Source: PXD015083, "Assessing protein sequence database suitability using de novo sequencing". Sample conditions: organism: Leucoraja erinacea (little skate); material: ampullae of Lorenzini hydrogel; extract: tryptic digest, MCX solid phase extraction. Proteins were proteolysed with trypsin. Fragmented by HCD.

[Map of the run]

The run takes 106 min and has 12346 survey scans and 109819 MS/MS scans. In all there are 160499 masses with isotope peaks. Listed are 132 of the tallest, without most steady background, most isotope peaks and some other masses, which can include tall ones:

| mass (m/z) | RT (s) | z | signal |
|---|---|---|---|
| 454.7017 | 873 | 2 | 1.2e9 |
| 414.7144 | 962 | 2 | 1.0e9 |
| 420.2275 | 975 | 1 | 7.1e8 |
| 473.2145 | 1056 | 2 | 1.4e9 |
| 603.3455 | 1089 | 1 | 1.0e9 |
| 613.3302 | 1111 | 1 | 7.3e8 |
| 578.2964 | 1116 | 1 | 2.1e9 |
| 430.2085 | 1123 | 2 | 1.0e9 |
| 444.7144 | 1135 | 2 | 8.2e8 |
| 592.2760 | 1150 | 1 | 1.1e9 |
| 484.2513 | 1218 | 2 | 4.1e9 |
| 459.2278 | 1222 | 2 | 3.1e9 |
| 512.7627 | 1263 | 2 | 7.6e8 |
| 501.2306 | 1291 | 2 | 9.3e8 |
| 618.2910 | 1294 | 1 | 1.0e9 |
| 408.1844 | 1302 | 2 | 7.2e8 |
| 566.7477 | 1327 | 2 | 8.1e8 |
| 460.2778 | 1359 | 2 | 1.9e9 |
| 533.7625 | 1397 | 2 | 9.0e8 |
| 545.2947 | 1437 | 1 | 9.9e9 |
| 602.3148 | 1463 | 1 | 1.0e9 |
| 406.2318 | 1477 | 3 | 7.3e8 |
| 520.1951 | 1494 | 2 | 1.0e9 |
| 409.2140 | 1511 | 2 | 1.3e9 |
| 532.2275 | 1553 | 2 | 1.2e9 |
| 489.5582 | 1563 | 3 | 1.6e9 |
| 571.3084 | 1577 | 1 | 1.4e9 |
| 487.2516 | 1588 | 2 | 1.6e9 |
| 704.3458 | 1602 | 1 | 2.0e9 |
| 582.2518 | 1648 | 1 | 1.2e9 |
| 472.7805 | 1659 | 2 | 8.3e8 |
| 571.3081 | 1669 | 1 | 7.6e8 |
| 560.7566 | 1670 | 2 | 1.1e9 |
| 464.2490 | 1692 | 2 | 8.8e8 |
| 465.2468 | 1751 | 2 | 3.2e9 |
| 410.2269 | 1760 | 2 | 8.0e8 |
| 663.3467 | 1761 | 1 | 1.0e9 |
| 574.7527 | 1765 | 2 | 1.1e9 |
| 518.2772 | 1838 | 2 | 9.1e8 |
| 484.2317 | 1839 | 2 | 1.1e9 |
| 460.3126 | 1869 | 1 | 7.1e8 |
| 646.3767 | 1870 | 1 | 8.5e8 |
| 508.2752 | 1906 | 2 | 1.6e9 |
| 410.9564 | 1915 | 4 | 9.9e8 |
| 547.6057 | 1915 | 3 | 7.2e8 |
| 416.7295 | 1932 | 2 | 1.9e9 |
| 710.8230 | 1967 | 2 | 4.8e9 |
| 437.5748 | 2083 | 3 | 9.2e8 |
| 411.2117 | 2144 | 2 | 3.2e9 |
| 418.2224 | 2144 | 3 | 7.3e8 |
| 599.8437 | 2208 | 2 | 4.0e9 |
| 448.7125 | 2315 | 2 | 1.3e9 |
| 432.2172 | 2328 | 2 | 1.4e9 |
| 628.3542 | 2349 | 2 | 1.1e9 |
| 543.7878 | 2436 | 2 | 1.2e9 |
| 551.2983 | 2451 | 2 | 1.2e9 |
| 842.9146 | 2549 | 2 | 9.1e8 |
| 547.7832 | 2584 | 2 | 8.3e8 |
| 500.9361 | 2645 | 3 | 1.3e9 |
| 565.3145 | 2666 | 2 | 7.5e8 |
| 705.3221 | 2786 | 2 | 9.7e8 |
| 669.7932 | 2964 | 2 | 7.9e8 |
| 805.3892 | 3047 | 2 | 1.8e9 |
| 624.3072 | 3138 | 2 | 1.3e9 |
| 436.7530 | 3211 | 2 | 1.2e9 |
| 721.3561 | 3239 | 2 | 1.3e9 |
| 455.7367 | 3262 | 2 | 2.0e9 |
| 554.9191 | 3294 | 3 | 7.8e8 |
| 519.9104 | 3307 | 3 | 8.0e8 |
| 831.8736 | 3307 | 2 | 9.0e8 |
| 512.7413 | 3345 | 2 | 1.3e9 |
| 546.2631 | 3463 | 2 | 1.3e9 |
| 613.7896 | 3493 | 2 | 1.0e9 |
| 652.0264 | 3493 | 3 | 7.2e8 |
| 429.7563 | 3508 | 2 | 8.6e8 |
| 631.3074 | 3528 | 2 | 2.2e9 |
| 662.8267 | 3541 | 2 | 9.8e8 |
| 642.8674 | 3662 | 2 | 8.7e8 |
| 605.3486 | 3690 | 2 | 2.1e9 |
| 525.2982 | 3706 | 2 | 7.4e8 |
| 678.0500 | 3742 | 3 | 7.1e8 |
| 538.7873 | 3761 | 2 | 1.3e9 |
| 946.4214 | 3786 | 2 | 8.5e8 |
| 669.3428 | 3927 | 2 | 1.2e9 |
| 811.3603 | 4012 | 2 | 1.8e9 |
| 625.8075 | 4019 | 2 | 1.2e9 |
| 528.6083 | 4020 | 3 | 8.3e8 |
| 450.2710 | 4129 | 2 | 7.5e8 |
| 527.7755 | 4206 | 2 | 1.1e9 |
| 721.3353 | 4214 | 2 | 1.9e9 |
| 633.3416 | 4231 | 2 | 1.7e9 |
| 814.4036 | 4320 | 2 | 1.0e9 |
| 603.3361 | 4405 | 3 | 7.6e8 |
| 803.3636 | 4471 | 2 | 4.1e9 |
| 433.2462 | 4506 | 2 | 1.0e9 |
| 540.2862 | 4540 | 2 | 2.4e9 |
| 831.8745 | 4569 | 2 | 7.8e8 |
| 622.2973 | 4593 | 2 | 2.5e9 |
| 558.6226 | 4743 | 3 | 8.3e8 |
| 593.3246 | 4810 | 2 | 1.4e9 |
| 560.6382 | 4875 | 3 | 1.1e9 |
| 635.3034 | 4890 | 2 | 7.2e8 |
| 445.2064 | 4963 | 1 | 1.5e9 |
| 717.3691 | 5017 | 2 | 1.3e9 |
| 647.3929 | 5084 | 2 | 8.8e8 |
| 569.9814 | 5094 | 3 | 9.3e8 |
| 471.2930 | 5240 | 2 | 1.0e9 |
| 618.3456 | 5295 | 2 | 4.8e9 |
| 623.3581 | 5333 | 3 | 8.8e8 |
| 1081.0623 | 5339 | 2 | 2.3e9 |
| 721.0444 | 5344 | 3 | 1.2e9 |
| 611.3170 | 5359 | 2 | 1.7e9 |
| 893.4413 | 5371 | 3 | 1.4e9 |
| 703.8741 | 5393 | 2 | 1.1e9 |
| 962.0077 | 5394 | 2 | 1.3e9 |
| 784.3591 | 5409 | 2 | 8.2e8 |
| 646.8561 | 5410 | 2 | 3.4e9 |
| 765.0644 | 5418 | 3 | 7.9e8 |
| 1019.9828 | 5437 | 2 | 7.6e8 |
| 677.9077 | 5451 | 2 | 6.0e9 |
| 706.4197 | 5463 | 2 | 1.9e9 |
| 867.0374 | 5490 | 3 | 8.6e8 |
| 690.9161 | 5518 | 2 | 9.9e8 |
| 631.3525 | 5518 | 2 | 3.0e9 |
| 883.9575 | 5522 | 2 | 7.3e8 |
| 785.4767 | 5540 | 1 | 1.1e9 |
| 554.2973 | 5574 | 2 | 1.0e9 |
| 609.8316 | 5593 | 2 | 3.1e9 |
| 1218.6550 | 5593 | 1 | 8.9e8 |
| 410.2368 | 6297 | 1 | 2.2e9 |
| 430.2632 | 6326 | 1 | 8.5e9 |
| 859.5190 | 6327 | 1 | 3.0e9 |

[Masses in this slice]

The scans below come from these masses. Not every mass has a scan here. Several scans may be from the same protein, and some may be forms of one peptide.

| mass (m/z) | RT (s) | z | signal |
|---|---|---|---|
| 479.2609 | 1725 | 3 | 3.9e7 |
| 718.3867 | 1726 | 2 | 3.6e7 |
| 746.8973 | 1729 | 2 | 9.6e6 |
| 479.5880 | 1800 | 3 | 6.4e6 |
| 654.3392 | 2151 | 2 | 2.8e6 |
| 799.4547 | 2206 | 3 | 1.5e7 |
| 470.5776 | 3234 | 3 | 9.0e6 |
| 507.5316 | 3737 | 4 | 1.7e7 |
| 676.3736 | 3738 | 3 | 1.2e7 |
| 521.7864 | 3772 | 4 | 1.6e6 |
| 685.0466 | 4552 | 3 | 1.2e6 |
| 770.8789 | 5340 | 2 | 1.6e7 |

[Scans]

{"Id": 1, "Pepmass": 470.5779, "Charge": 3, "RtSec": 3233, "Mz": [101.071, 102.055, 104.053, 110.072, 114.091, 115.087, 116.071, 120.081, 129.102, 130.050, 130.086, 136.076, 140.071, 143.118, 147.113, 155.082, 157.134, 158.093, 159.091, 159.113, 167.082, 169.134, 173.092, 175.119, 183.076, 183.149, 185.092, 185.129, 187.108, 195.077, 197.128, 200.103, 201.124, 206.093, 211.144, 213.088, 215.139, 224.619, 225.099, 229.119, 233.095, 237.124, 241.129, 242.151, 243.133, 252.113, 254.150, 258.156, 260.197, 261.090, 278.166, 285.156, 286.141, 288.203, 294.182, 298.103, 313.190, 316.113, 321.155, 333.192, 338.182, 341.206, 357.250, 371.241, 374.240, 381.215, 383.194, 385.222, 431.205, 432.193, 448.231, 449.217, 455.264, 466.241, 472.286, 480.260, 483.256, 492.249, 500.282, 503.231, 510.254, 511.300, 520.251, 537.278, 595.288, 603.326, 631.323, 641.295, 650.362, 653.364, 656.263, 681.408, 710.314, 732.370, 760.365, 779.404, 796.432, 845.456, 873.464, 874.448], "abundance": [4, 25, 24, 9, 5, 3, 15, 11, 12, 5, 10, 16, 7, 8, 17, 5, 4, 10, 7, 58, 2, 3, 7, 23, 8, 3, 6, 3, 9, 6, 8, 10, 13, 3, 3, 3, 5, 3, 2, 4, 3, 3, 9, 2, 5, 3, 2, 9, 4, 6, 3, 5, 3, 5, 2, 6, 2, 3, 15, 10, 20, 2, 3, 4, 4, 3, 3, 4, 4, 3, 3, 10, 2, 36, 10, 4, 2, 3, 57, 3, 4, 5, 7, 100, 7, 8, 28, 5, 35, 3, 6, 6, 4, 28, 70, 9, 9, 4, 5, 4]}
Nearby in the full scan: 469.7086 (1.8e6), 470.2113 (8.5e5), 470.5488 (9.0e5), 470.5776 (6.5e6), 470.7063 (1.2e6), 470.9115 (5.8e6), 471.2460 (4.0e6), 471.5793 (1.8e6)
Ion assignments:
101.071,a1
102.055,E immonium
110.072,H immonium
136.076,Y immonium
183.076,b2-17
200.103,b2
313.190,b3
338.182,int. LHS
520.251,b5-17
537.278,b5
631.323,y5
650.362,b6
760.365,y6
779.404,b7
873.464,y7
Candidate: QALHSLELHYQA (prob. 0.30)
From: Plectin (PLEC, Q15149, Homo sapiens), if the peptide is right

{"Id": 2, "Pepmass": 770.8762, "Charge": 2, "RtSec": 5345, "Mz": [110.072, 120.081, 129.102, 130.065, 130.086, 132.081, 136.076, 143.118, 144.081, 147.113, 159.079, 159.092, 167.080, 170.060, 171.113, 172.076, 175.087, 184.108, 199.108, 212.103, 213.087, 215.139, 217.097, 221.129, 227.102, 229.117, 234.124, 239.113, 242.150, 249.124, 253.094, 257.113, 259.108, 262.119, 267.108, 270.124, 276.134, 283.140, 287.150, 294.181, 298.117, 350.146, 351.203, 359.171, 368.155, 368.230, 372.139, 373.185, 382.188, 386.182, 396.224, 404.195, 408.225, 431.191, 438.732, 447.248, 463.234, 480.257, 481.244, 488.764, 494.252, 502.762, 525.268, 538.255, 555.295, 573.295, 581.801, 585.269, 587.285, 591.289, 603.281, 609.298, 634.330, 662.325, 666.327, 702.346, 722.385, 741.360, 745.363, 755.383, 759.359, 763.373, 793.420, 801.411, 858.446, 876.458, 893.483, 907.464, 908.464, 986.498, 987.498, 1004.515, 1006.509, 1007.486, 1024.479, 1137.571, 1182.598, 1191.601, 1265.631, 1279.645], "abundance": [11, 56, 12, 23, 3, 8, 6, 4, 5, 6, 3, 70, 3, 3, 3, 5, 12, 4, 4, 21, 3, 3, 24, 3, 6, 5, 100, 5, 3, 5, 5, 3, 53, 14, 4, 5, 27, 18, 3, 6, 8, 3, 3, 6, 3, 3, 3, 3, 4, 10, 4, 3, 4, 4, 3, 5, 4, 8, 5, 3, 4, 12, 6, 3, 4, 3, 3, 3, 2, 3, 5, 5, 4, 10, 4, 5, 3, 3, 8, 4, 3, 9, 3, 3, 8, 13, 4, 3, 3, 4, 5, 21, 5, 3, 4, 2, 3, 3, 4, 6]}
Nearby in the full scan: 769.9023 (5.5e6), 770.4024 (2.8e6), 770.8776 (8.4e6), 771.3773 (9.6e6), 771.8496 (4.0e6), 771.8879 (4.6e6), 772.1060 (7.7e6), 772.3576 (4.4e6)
Ion assignments:
110.072,H immonium
120.081,F immonium
159.092,W immonium
234.124,a2
262.119,b2
276.134,y2
283.140,int. PNA
350.146,int. EHT-18
359.171,b3
368.155,int. EHT
386.182,y3-18
396.224,int. PNAI
404.195,y3
480.257,int. HTLQ
481.244,int. IEHT
525.268,int. PNAIE
662.325,int. PNAIEH
755.383,y6
1024.479,b9
1137.571,b10
1182.598,y10
1265.631,b11
1279.645,y11
Candidate: NFPNAIEHTLQWA (prob. 0.30)
From: Ubiquitin-like modifier-activating enzyme 1 (UBA1, P22314, Homo sapiens), if the peptide is right

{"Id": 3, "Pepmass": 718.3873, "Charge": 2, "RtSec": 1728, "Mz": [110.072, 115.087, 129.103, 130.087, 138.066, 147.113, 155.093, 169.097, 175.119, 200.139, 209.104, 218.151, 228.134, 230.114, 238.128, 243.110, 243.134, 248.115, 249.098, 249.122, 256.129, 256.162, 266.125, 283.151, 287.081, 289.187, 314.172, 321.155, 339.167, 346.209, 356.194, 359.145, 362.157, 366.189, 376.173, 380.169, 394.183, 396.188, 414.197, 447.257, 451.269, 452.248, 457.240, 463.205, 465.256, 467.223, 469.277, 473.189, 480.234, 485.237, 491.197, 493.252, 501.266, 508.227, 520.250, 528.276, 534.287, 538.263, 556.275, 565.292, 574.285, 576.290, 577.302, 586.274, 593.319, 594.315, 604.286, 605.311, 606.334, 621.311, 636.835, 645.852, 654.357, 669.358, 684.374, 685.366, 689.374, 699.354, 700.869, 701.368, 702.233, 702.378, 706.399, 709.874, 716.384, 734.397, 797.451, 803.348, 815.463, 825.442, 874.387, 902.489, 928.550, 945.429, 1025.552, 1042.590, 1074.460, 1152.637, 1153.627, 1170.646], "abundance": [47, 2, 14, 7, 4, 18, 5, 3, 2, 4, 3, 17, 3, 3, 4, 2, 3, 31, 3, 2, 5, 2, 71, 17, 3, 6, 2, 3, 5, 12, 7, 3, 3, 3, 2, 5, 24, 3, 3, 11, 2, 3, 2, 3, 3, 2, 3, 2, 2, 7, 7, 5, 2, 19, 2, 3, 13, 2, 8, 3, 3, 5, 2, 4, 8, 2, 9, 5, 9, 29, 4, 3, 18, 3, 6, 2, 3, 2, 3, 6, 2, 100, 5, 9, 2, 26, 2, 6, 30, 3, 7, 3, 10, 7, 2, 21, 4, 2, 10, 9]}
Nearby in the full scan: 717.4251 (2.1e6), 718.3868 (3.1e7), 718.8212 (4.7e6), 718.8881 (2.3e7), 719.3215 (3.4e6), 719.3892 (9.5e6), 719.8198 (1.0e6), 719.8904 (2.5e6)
Ion assignments:
110.072,H immonium
129.103,y1-18
130.087,y1-17
147.113,y1
169.097,int. PA
200.139,y2-18
209.104,int. AH
218.151,y2
228.134,int. NI
230.114,int. TGA
238.128,a3
243.110,int. QN
248.115,b3-18
256.129,int. PAS
266.125,b3
289.187,y3
346.209,y4
356.194,int. QNI
366.189,a4
376.173,b4-18
380.169,int. HQN
394.183,b4
414.197,int. PASTG
447.257,y5
469.277,int. QNII
480.234,a5
485.237,int. PASTGA
491.197,b5-17
493.252,int. HQNI
508.227,b5
534.287,y6
565.292,b12-18(2+)
593.319,a6
604.286,b6-17
621.311,b6
654.357,y13(2+)
684.374,y8-18
702.378,y8
706.399,a7
709.874,prec-17(2+)
716.384,b7-18
734.397,b7
797.451,y9-18
815.463,y9
902.489,b9
928.550,y10
1042.590,y11
1152.637,y12-18
1153.627,y12-17
1170.646,y12
Candidate: GAHQNIIPASTGAAK (prob. 0.99)
From: Glyceraldehyde-3-phosphate dehydrogenase, testis-specific (GAPDHS, O14556, Homo sapiens)

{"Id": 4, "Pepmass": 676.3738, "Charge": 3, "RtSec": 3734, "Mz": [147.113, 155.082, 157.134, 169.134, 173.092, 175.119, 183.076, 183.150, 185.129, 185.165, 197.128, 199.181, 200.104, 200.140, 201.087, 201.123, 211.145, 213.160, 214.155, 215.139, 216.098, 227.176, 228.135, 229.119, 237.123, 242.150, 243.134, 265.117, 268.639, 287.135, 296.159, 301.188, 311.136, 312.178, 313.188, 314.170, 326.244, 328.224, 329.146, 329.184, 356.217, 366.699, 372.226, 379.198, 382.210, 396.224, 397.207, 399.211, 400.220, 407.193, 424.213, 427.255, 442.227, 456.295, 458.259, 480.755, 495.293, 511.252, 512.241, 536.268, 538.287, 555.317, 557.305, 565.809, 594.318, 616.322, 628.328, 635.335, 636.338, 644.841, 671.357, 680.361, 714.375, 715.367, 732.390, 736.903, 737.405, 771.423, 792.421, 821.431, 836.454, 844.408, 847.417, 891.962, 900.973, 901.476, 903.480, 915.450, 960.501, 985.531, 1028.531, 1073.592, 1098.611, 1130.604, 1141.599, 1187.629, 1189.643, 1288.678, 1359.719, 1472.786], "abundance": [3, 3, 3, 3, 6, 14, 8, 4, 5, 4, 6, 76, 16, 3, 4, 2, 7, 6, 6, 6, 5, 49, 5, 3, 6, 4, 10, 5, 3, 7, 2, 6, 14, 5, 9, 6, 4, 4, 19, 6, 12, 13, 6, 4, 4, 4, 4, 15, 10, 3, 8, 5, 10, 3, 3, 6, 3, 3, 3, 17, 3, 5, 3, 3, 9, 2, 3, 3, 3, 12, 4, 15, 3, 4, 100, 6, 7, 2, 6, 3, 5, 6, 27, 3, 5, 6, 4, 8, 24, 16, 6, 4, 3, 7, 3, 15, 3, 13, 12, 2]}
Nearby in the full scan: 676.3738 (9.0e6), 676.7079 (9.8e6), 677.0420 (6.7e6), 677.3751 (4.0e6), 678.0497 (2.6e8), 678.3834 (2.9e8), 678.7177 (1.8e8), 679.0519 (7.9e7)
Ion assignments:
155.082,int. AT-18
157.134,int. IA-28
169.134,int. PV-28
173.092,int. AT
175.119,y1
183.076,int. EA-18
185.129,int. IA
197.128,int. PV
199.181,a2
200.104,int. AQ
201.087,int. EA
201.123,int. ID-28
214.155,int. QI-28
215.139,int. LE-28
216.098,int. TGG
227.176,b2
228.135,int. GGI
229.119,int. ID
242.150,int. QI
243.134,int. LE
268.639,y4(2+)
287.135,int. ATGG
296.159,int. LEA-18
311.136,int. EAQ-18
312.178,y2
313.188,int. AQI
314.170,int. LEA
328.224,a3
329.146,int. EAQ
329.184,int. TGGI
356.217,b3
366.699,y6(2+)
399.211,y3
424.213,y7(2+)
427.255,b4
442.227,int. LEAQ
480.755,y8(2+)
536.268,y4
538.287,b5-17
555.317,b5
565.809,y10(2+)
594.318,y11(2+)
635.335,y5
644.841,y12(2+)
671.357,y13-18(2+)
680.361,y13(2+)
714.375,y6-18
715.367,y6-17
732.390,y6
736.903,y14(2+)
737.405,y14(2+)+i
792.421,y15-17(2+)
836.454,y16(2+)
847.417,y7
891.962,y17-18(2+)
900.973,y17(2+)
901.476,y17(2+)+i
960.501,y8
1073.592,y9
1130.604,y10
1187.629,y11
1288.678,y12
1359.719,y13
1472.786,y14
Candidate: LLEAQIATGGIIDPVHSHR (prob. 0.99)
From: Plectin (PLEC, Q15149, Homo sapiens) (or a close relative)

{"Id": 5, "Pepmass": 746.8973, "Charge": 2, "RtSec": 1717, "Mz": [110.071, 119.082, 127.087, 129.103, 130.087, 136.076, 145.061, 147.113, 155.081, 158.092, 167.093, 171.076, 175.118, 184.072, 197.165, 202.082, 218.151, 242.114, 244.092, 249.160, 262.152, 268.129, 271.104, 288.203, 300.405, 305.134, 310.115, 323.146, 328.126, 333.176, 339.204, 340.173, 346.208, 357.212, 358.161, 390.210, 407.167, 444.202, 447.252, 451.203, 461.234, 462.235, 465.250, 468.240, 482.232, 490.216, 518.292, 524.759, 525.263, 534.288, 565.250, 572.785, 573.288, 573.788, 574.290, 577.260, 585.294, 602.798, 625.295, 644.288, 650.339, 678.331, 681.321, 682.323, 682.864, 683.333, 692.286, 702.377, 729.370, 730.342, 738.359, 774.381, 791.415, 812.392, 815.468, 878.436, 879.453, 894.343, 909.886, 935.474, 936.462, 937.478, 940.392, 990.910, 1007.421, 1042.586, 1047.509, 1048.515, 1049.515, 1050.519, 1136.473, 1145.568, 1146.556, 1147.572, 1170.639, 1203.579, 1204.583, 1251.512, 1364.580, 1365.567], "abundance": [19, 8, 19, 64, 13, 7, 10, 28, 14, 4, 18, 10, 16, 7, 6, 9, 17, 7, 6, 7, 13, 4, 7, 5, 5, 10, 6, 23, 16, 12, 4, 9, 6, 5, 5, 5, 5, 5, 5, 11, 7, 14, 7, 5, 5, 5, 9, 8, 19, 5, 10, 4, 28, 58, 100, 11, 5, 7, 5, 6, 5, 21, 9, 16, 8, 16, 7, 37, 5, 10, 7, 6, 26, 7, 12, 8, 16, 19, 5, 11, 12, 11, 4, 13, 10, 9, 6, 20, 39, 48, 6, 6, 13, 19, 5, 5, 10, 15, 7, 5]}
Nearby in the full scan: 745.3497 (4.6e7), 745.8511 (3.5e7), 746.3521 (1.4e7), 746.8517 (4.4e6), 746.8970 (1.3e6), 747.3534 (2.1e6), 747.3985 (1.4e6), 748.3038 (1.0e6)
Relative to scan 3, this peptide measures about 57.02 Da heavier. Recurring here: scan 3's y2, y4, y5, y6, y8, y9, y11 and y12. Moved by the same mass: scan 3's b3 to 323.146, b4 to 451.203, b5 to 565.250, b6 to 678.331, b7 to 791.415.
Ion assignments:
110.071,H immonium
129.103,y1-18
130.087,y1-17
147.113,y1
158.092,a2
218.151,y2
305.134,b3-18
323.146,b3
346.208,y4
447.252,y5
451.203,b4
534.288,y6
565.250,b5
574.290,b11(2+)
602.798,b12(2+)
650.339,a6
678.331,b6
702.377,y8
774.381,b7-17
791.415,b7
815.468,y9
1042.586,y11
1147.572,b11
1170.639,y12
1204.583,b12
Candidate: (cam)-GAHQNIIPASTGAAK (prob. 0.55); GAH(cam)QNIIPASTGAAK (prob. 0.05)
The site of the modification is ambiguous.
From: Glyceraldehyde-3-phosphate dehydrogenase, testis-specific (GAPDHS, O14556, Homo sapiens), if the peptide is right

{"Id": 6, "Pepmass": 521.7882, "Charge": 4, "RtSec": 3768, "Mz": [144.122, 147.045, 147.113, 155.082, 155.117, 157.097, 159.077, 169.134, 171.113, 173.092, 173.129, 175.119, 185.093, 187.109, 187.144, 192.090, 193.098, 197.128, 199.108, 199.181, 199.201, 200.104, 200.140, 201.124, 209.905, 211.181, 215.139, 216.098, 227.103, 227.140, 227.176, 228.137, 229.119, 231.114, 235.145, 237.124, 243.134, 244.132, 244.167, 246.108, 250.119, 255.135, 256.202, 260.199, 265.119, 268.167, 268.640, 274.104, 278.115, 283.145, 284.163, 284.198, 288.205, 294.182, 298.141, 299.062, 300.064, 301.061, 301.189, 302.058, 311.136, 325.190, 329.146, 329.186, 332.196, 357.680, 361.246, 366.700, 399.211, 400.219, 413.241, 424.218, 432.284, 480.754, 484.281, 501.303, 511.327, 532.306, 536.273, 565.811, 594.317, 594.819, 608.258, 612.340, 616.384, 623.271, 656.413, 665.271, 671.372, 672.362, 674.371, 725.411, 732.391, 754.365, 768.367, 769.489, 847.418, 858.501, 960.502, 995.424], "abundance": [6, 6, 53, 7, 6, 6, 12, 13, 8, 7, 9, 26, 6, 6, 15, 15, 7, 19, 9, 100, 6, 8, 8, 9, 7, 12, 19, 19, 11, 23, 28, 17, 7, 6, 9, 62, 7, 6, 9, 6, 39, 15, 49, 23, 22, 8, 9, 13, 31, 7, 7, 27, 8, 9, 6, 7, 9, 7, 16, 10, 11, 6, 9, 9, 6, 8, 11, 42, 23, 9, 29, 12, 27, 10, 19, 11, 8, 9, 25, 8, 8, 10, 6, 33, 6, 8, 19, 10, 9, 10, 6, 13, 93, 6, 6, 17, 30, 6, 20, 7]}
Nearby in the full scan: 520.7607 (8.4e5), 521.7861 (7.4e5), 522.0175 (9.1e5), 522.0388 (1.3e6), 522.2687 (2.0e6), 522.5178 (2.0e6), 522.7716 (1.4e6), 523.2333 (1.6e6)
Against scan 4, this peptide measures about 57.02 Da heavier. The peaks in common include scan 4's y6, y6(2+), y7, y7(2+), y8, y8(2+), y10(2+) and y11(2+). Moved by the same mass: that scan's b2 to 284.198, b3 to 413.241, b4 to 484.281, b5 to 612.340.
Ion assignments:
171.113,b1
175.119,y1
216.098,int. TGG
256.202,a2
268.640,y4(2+)
283.145,y7(3+)
284.198,b2
311.136,int. EAQ-18
329.146,int. EAQ
366.700,y6(2+)
399.211,y3
413.241,b3
424.218,y7(2+)
480.754,y8(2+)
484.281,b4
536.273,y4
565.811,y10(2+)
594.317,y11(2+)
594.819,y11(2+)+i
612.340,b5
725.411,b6
732.391,y6
847.418,y7
960.502,y8
Candidate: (cam)-LLEAQIATGGIIDPVHSHR (prob. 0.90)
From: Plectin (PLEC, Q15149, Homo sapiens) (or a close relative)

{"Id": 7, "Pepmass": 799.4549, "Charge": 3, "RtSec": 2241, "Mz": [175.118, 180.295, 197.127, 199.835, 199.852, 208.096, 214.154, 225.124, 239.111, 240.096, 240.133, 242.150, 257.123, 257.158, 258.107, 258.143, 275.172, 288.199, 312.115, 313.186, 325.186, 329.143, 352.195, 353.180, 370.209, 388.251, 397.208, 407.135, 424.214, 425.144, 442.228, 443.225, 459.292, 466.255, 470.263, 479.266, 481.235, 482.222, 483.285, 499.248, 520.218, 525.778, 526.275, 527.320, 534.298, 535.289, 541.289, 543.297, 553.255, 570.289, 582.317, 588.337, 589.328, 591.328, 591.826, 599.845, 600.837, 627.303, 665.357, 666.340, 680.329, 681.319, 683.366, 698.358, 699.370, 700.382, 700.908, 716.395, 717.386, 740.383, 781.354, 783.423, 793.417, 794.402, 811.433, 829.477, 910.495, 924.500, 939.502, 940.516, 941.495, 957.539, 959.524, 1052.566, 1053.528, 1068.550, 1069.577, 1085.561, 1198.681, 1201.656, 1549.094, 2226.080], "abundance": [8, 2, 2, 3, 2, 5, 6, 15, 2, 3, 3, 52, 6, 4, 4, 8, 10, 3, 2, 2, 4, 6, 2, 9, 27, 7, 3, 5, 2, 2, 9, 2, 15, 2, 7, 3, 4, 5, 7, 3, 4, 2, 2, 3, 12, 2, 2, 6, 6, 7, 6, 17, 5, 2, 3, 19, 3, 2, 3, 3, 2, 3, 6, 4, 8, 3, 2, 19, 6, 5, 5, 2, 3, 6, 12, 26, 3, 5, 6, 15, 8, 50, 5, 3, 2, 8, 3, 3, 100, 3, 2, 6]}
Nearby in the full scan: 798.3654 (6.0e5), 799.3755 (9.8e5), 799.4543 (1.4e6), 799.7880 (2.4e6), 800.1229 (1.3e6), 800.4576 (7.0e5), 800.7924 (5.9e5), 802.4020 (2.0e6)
Ion assignments:
175.118,y1
214.154,a2
225.124,b2-17
240.096,int. AEG-18
242.150,b2
258.107,int. AEG
288.199,y2
313.186,b3
329.143,int. AEQ
424.214,b4-18
442.228,b4
481.235,b5-18
482.222,b5-17
499.248,b5
591.328,y10-17(2+)
591.826,y10-17(2+)+i
599.845,y10(2+)
1198.681,y10
Candidate: QLAEGTAQQRLAAEQELIRLR with an M+2 precursor (prob. 0.65)
From: Plectin (PLEC, Q15149, Homo sapiens), if the peptide is right

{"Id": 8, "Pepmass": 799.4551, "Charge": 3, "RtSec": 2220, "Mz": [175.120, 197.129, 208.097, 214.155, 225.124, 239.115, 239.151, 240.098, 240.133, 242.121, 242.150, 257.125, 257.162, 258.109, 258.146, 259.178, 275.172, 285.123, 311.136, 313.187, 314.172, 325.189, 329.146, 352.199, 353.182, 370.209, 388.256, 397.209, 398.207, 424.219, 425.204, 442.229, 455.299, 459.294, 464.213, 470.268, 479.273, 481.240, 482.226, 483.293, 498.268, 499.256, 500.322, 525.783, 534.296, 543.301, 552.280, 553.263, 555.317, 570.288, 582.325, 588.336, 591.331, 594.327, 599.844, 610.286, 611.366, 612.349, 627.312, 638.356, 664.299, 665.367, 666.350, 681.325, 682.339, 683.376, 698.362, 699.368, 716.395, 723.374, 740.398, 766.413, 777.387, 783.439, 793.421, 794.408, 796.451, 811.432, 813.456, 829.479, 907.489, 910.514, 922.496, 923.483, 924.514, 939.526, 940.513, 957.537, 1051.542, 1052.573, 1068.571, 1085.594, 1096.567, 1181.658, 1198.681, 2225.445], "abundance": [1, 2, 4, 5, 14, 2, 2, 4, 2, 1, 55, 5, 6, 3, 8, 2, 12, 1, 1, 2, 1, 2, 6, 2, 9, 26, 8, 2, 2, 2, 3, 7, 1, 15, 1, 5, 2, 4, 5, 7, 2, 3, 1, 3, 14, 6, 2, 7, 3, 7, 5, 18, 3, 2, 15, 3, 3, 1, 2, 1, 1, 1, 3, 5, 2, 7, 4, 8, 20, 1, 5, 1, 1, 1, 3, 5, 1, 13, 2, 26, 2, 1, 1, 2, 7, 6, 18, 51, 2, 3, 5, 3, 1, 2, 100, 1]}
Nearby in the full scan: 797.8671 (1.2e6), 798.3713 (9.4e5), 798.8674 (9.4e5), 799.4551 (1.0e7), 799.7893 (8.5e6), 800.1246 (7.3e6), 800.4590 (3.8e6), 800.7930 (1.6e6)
Ion assignments:
214.155,a2
225.124,b2-17
242.150,b2
257.162,y2-18
258.146,y2-17
275.172,y2
311.136,int. QEA-18
313.187,b3
314.172,y5-18(2+)
329.146,int. QEA
370.209,int. QIQ
424.219,b4-18
425.204,b4-17
442.229,b4
555.317,b5
665.367,b6-18
666.350,b6-17
683.376,b6
699.368,y6-17
716.395,y6
766.413,b7-18
922.496,b8-18
923.483,b8-17
940.513,b8
1052.573,b18-17(2+)
1068.571,y9-18
Candidate: QIAELQTRLKQIQEALQEQK with an M+1 precursor (prob. 0.80)

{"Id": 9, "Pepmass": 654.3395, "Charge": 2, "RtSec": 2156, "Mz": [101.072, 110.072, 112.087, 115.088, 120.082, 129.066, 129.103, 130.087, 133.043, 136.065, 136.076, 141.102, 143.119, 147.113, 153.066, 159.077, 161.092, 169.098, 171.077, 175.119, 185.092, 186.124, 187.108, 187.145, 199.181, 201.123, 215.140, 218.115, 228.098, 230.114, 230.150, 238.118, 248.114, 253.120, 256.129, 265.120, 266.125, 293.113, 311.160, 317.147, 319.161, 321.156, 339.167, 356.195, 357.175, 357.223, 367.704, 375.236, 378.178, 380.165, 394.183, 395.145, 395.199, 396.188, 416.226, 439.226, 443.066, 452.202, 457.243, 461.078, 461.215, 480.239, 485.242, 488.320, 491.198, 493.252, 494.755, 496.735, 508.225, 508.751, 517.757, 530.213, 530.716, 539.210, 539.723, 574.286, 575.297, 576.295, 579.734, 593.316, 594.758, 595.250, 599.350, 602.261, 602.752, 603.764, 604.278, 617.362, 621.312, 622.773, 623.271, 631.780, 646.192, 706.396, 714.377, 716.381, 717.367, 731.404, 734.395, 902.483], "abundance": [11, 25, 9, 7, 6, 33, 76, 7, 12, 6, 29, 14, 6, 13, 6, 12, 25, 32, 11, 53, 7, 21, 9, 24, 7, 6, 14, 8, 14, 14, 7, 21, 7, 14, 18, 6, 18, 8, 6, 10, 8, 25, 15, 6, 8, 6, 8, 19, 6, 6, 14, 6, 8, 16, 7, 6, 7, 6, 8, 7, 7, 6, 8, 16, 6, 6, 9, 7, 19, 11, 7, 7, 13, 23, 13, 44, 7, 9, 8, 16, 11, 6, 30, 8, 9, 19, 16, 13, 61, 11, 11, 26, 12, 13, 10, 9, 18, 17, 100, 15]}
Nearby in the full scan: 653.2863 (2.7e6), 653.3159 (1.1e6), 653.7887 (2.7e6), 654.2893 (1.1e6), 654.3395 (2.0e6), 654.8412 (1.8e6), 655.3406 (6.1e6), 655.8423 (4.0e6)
Compared with scan 3, the neutral mass is about 128.10 Da lighter. Shared peaks include that scan's b3, b4, b5, b6, b7 and b9. Moved by the same mass: that scan's y3 to 161.092 (y2 here), y4 to 218.115 (y3 here), y5 to 319.161 (y4 here), y8 to 574.286 (y7 here).
Ion assignments:
101.072,a2
110.072,H immonium
129.066,b2
161.092,y2
218.115,y3
230.114,int. TGA
238.118,int. PAS-18
248.114,b3-18
256.129,int. PAS
266.125,b3
317.147,int. ASTG
319.161,y4
356.195,int. QNI
357.175,int. PAST
367.704,b7(2+)
380.165,int. HQN
394.183,b4
416.226,b8(2+)
491.198,b5-17
493.252,int. HQNI
508.225,b5
574.286,y7
593.316,a6
604.278,b6-17
621.312,b6
706.396,a7
716.381,b7-18
717.367,b7-17
734.395,b7
902.483,b9
Candidate: GAHQNIIPASTGAA (prob. 0.99)
From: Glyceraldehyde-3-phosphate dehydrogenase, testis-specific (GAPDHS, O14556, Homo sapiens)

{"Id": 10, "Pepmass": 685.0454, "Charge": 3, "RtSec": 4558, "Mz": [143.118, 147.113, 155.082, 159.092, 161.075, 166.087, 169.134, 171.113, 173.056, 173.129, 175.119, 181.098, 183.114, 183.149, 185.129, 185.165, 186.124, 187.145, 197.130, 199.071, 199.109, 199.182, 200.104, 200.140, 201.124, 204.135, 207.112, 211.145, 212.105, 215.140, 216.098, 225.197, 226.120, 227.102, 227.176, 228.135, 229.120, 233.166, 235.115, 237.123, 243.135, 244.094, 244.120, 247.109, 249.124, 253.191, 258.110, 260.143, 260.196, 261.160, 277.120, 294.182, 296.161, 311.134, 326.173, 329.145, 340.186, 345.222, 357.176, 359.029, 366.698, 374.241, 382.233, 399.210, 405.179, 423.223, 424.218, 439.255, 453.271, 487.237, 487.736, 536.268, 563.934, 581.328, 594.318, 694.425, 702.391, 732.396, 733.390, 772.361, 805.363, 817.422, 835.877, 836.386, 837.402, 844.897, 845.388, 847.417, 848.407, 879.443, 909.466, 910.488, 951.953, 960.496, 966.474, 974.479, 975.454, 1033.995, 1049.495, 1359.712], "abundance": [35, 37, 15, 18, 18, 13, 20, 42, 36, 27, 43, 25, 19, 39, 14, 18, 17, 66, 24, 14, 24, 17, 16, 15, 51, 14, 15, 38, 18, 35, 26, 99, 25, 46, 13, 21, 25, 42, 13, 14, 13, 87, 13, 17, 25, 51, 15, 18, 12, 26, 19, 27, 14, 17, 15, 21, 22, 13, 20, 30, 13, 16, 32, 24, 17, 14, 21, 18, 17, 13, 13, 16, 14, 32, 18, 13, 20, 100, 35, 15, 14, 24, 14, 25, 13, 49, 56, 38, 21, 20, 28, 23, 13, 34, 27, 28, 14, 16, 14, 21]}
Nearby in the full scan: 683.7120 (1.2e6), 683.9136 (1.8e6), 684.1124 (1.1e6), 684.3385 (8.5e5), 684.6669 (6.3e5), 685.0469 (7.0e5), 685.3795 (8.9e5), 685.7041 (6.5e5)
Compared with scan 4, this peptide measures about 26.01 Da heavier. Recurring here: scan 4's y3, y4, y6, y6(2+), y7, y8, y11(2+) and y13. Moved by the same mass: that scan's b2 to 253.191, b3 to 382.233, b4 to 453.271, b5 to 581.328.
Ion assignments:
175.119,y1
216.098,int. TGG
225.197,a2
228.135,int. GGI
253.191,b2
311.134,int. EAQ-18
326.173,int. IDP
329.145,int. EAQ
366.698,y6(2+)
382.233,b3
399.210,y3
439.255,int. IIDP
453.271,b4
536.268,y4
581.328,b5
594.318,y11(2+)
732.396,y6
847.417,y7
960.496,y8
1359.712,y13
Candidate: (+26)-LLEAQIATGGIIDPVHSHR (prob. 0.90)
From: Plectin (PLEC, Q15149, Homo sapiens) (or a close relative)

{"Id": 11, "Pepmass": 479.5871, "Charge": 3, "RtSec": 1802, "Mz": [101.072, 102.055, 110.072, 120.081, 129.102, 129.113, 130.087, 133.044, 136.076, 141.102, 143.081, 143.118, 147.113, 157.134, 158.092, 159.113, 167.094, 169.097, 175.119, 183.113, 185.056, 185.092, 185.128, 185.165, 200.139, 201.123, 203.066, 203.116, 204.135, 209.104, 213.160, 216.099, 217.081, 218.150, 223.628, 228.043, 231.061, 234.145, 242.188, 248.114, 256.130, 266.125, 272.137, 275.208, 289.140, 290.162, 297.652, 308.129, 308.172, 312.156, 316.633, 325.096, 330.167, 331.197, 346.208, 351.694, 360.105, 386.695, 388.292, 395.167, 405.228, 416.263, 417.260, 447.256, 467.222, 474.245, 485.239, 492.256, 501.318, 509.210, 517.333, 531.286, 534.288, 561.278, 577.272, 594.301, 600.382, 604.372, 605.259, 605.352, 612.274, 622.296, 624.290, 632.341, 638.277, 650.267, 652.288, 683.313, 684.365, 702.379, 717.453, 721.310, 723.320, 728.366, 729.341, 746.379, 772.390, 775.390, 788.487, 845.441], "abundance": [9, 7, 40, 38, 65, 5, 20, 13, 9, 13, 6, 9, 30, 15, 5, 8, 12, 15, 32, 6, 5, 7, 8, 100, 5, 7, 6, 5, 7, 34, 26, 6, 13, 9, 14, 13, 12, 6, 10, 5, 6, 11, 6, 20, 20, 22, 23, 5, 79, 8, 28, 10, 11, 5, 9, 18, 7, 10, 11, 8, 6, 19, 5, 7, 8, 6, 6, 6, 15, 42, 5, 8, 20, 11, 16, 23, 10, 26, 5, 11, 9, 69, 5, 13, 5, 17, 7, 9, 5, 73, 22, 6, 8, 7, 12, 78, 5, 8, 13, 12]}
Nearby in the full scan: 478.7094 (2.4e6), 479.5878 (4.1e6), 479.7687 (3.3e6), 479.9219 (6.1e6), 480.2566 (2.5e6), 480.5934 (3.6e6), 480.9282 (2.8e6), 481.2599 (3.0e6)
Compared with scan 3, this peptide measures about 0.98 Da heavier. Shared peaks include that scan's b3, y1, y2, y4, y5, y6 and y8. Moved by the same mass: scan 3's b4 to 395.167, b5 to 509.210, b6 to 622.296.
Ion assignments:
101.072,a2
110.072,H immonium
129.102,y1-18
130.087,y1-17
147.113,y1
200.139,y2-18
201.123,y2-17
218.150,y2
248.114,b3-18
256.130,int. PAS
266.125,b3
346.208,y4
351.694,y8(2+)
395.167,b4
447.256,y5
485.239,int. PASTGA
509.210,b5
534.288,y6
594.301,a6
622.296,b6
684.365,y8-18
702.379,y8
Candidate: GAHQ(deam)NIIPASTGAAK (prob. 0.85); GAHQN(deam)IIPASTGAAK (prob. 0.15)
The site of the modification is ambiguous.
From: Glyceraldehyde-3-phosphate dehydrogenase, testis-specific (GAPDHS, O14556, Homo sapiens)

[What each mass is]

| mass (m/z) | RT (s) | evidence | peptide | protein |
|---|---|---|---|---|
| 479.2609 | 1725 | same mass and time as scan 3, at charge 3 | GAHQNIIPASTGAAK | GAPDHS |
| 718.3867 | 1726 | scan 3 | GAHQNIIPASTGAAK | GAPDHS |
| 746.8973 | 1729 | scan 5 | (cam)-GAHQNIIPASTGAAK (uncertain) | GAPDHS, if the peptide is right |
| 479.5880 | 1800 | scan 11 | GAHQ(deam)NIIPASTGAAK (site uncertain) | GAPDHS |
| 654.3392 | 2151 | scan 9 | GAHQNIIPASTGAA | GAPDHS |
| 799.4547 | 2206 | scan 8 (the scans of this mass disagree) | QIAELQTRLKQIQEALQEQK with an M+1 precursor (uncertain) | - |
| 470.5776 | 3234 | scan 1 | QALHSLELHYQA (only a guess) | PLEC, if the peptide is right |
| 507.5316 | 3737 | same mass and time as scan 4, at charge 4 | LLEAQIATGGIIDPVHSHR | PLEC (or a close relative) |
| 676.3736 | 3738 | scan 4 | LLEAQIATGGIIDPVHSHR | PLEC (or a close relative) |
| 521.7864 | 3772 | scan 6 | (cam)-LLEAQIATGGIIDPVHSHR | PLEC (or a close relative) |
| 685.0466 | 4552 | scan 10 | (+26)-LLEAQIATGGIIDPVHSHR | PLEC (or a close relative) |
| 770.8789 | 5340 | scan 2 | NFPNAIEHTLQWA (only a guess) | UBA1, if the peptide is right |

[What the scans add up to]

- Scans 3, 9 and 11: 2 peptides of Glyceraldehyde-3-phosphate dehydrogenase, testis-specific (GAPDHS, O14556, Homo sapiens). These scans cover residues 273-287 of its 408 residues. Scan 5 may belong here too.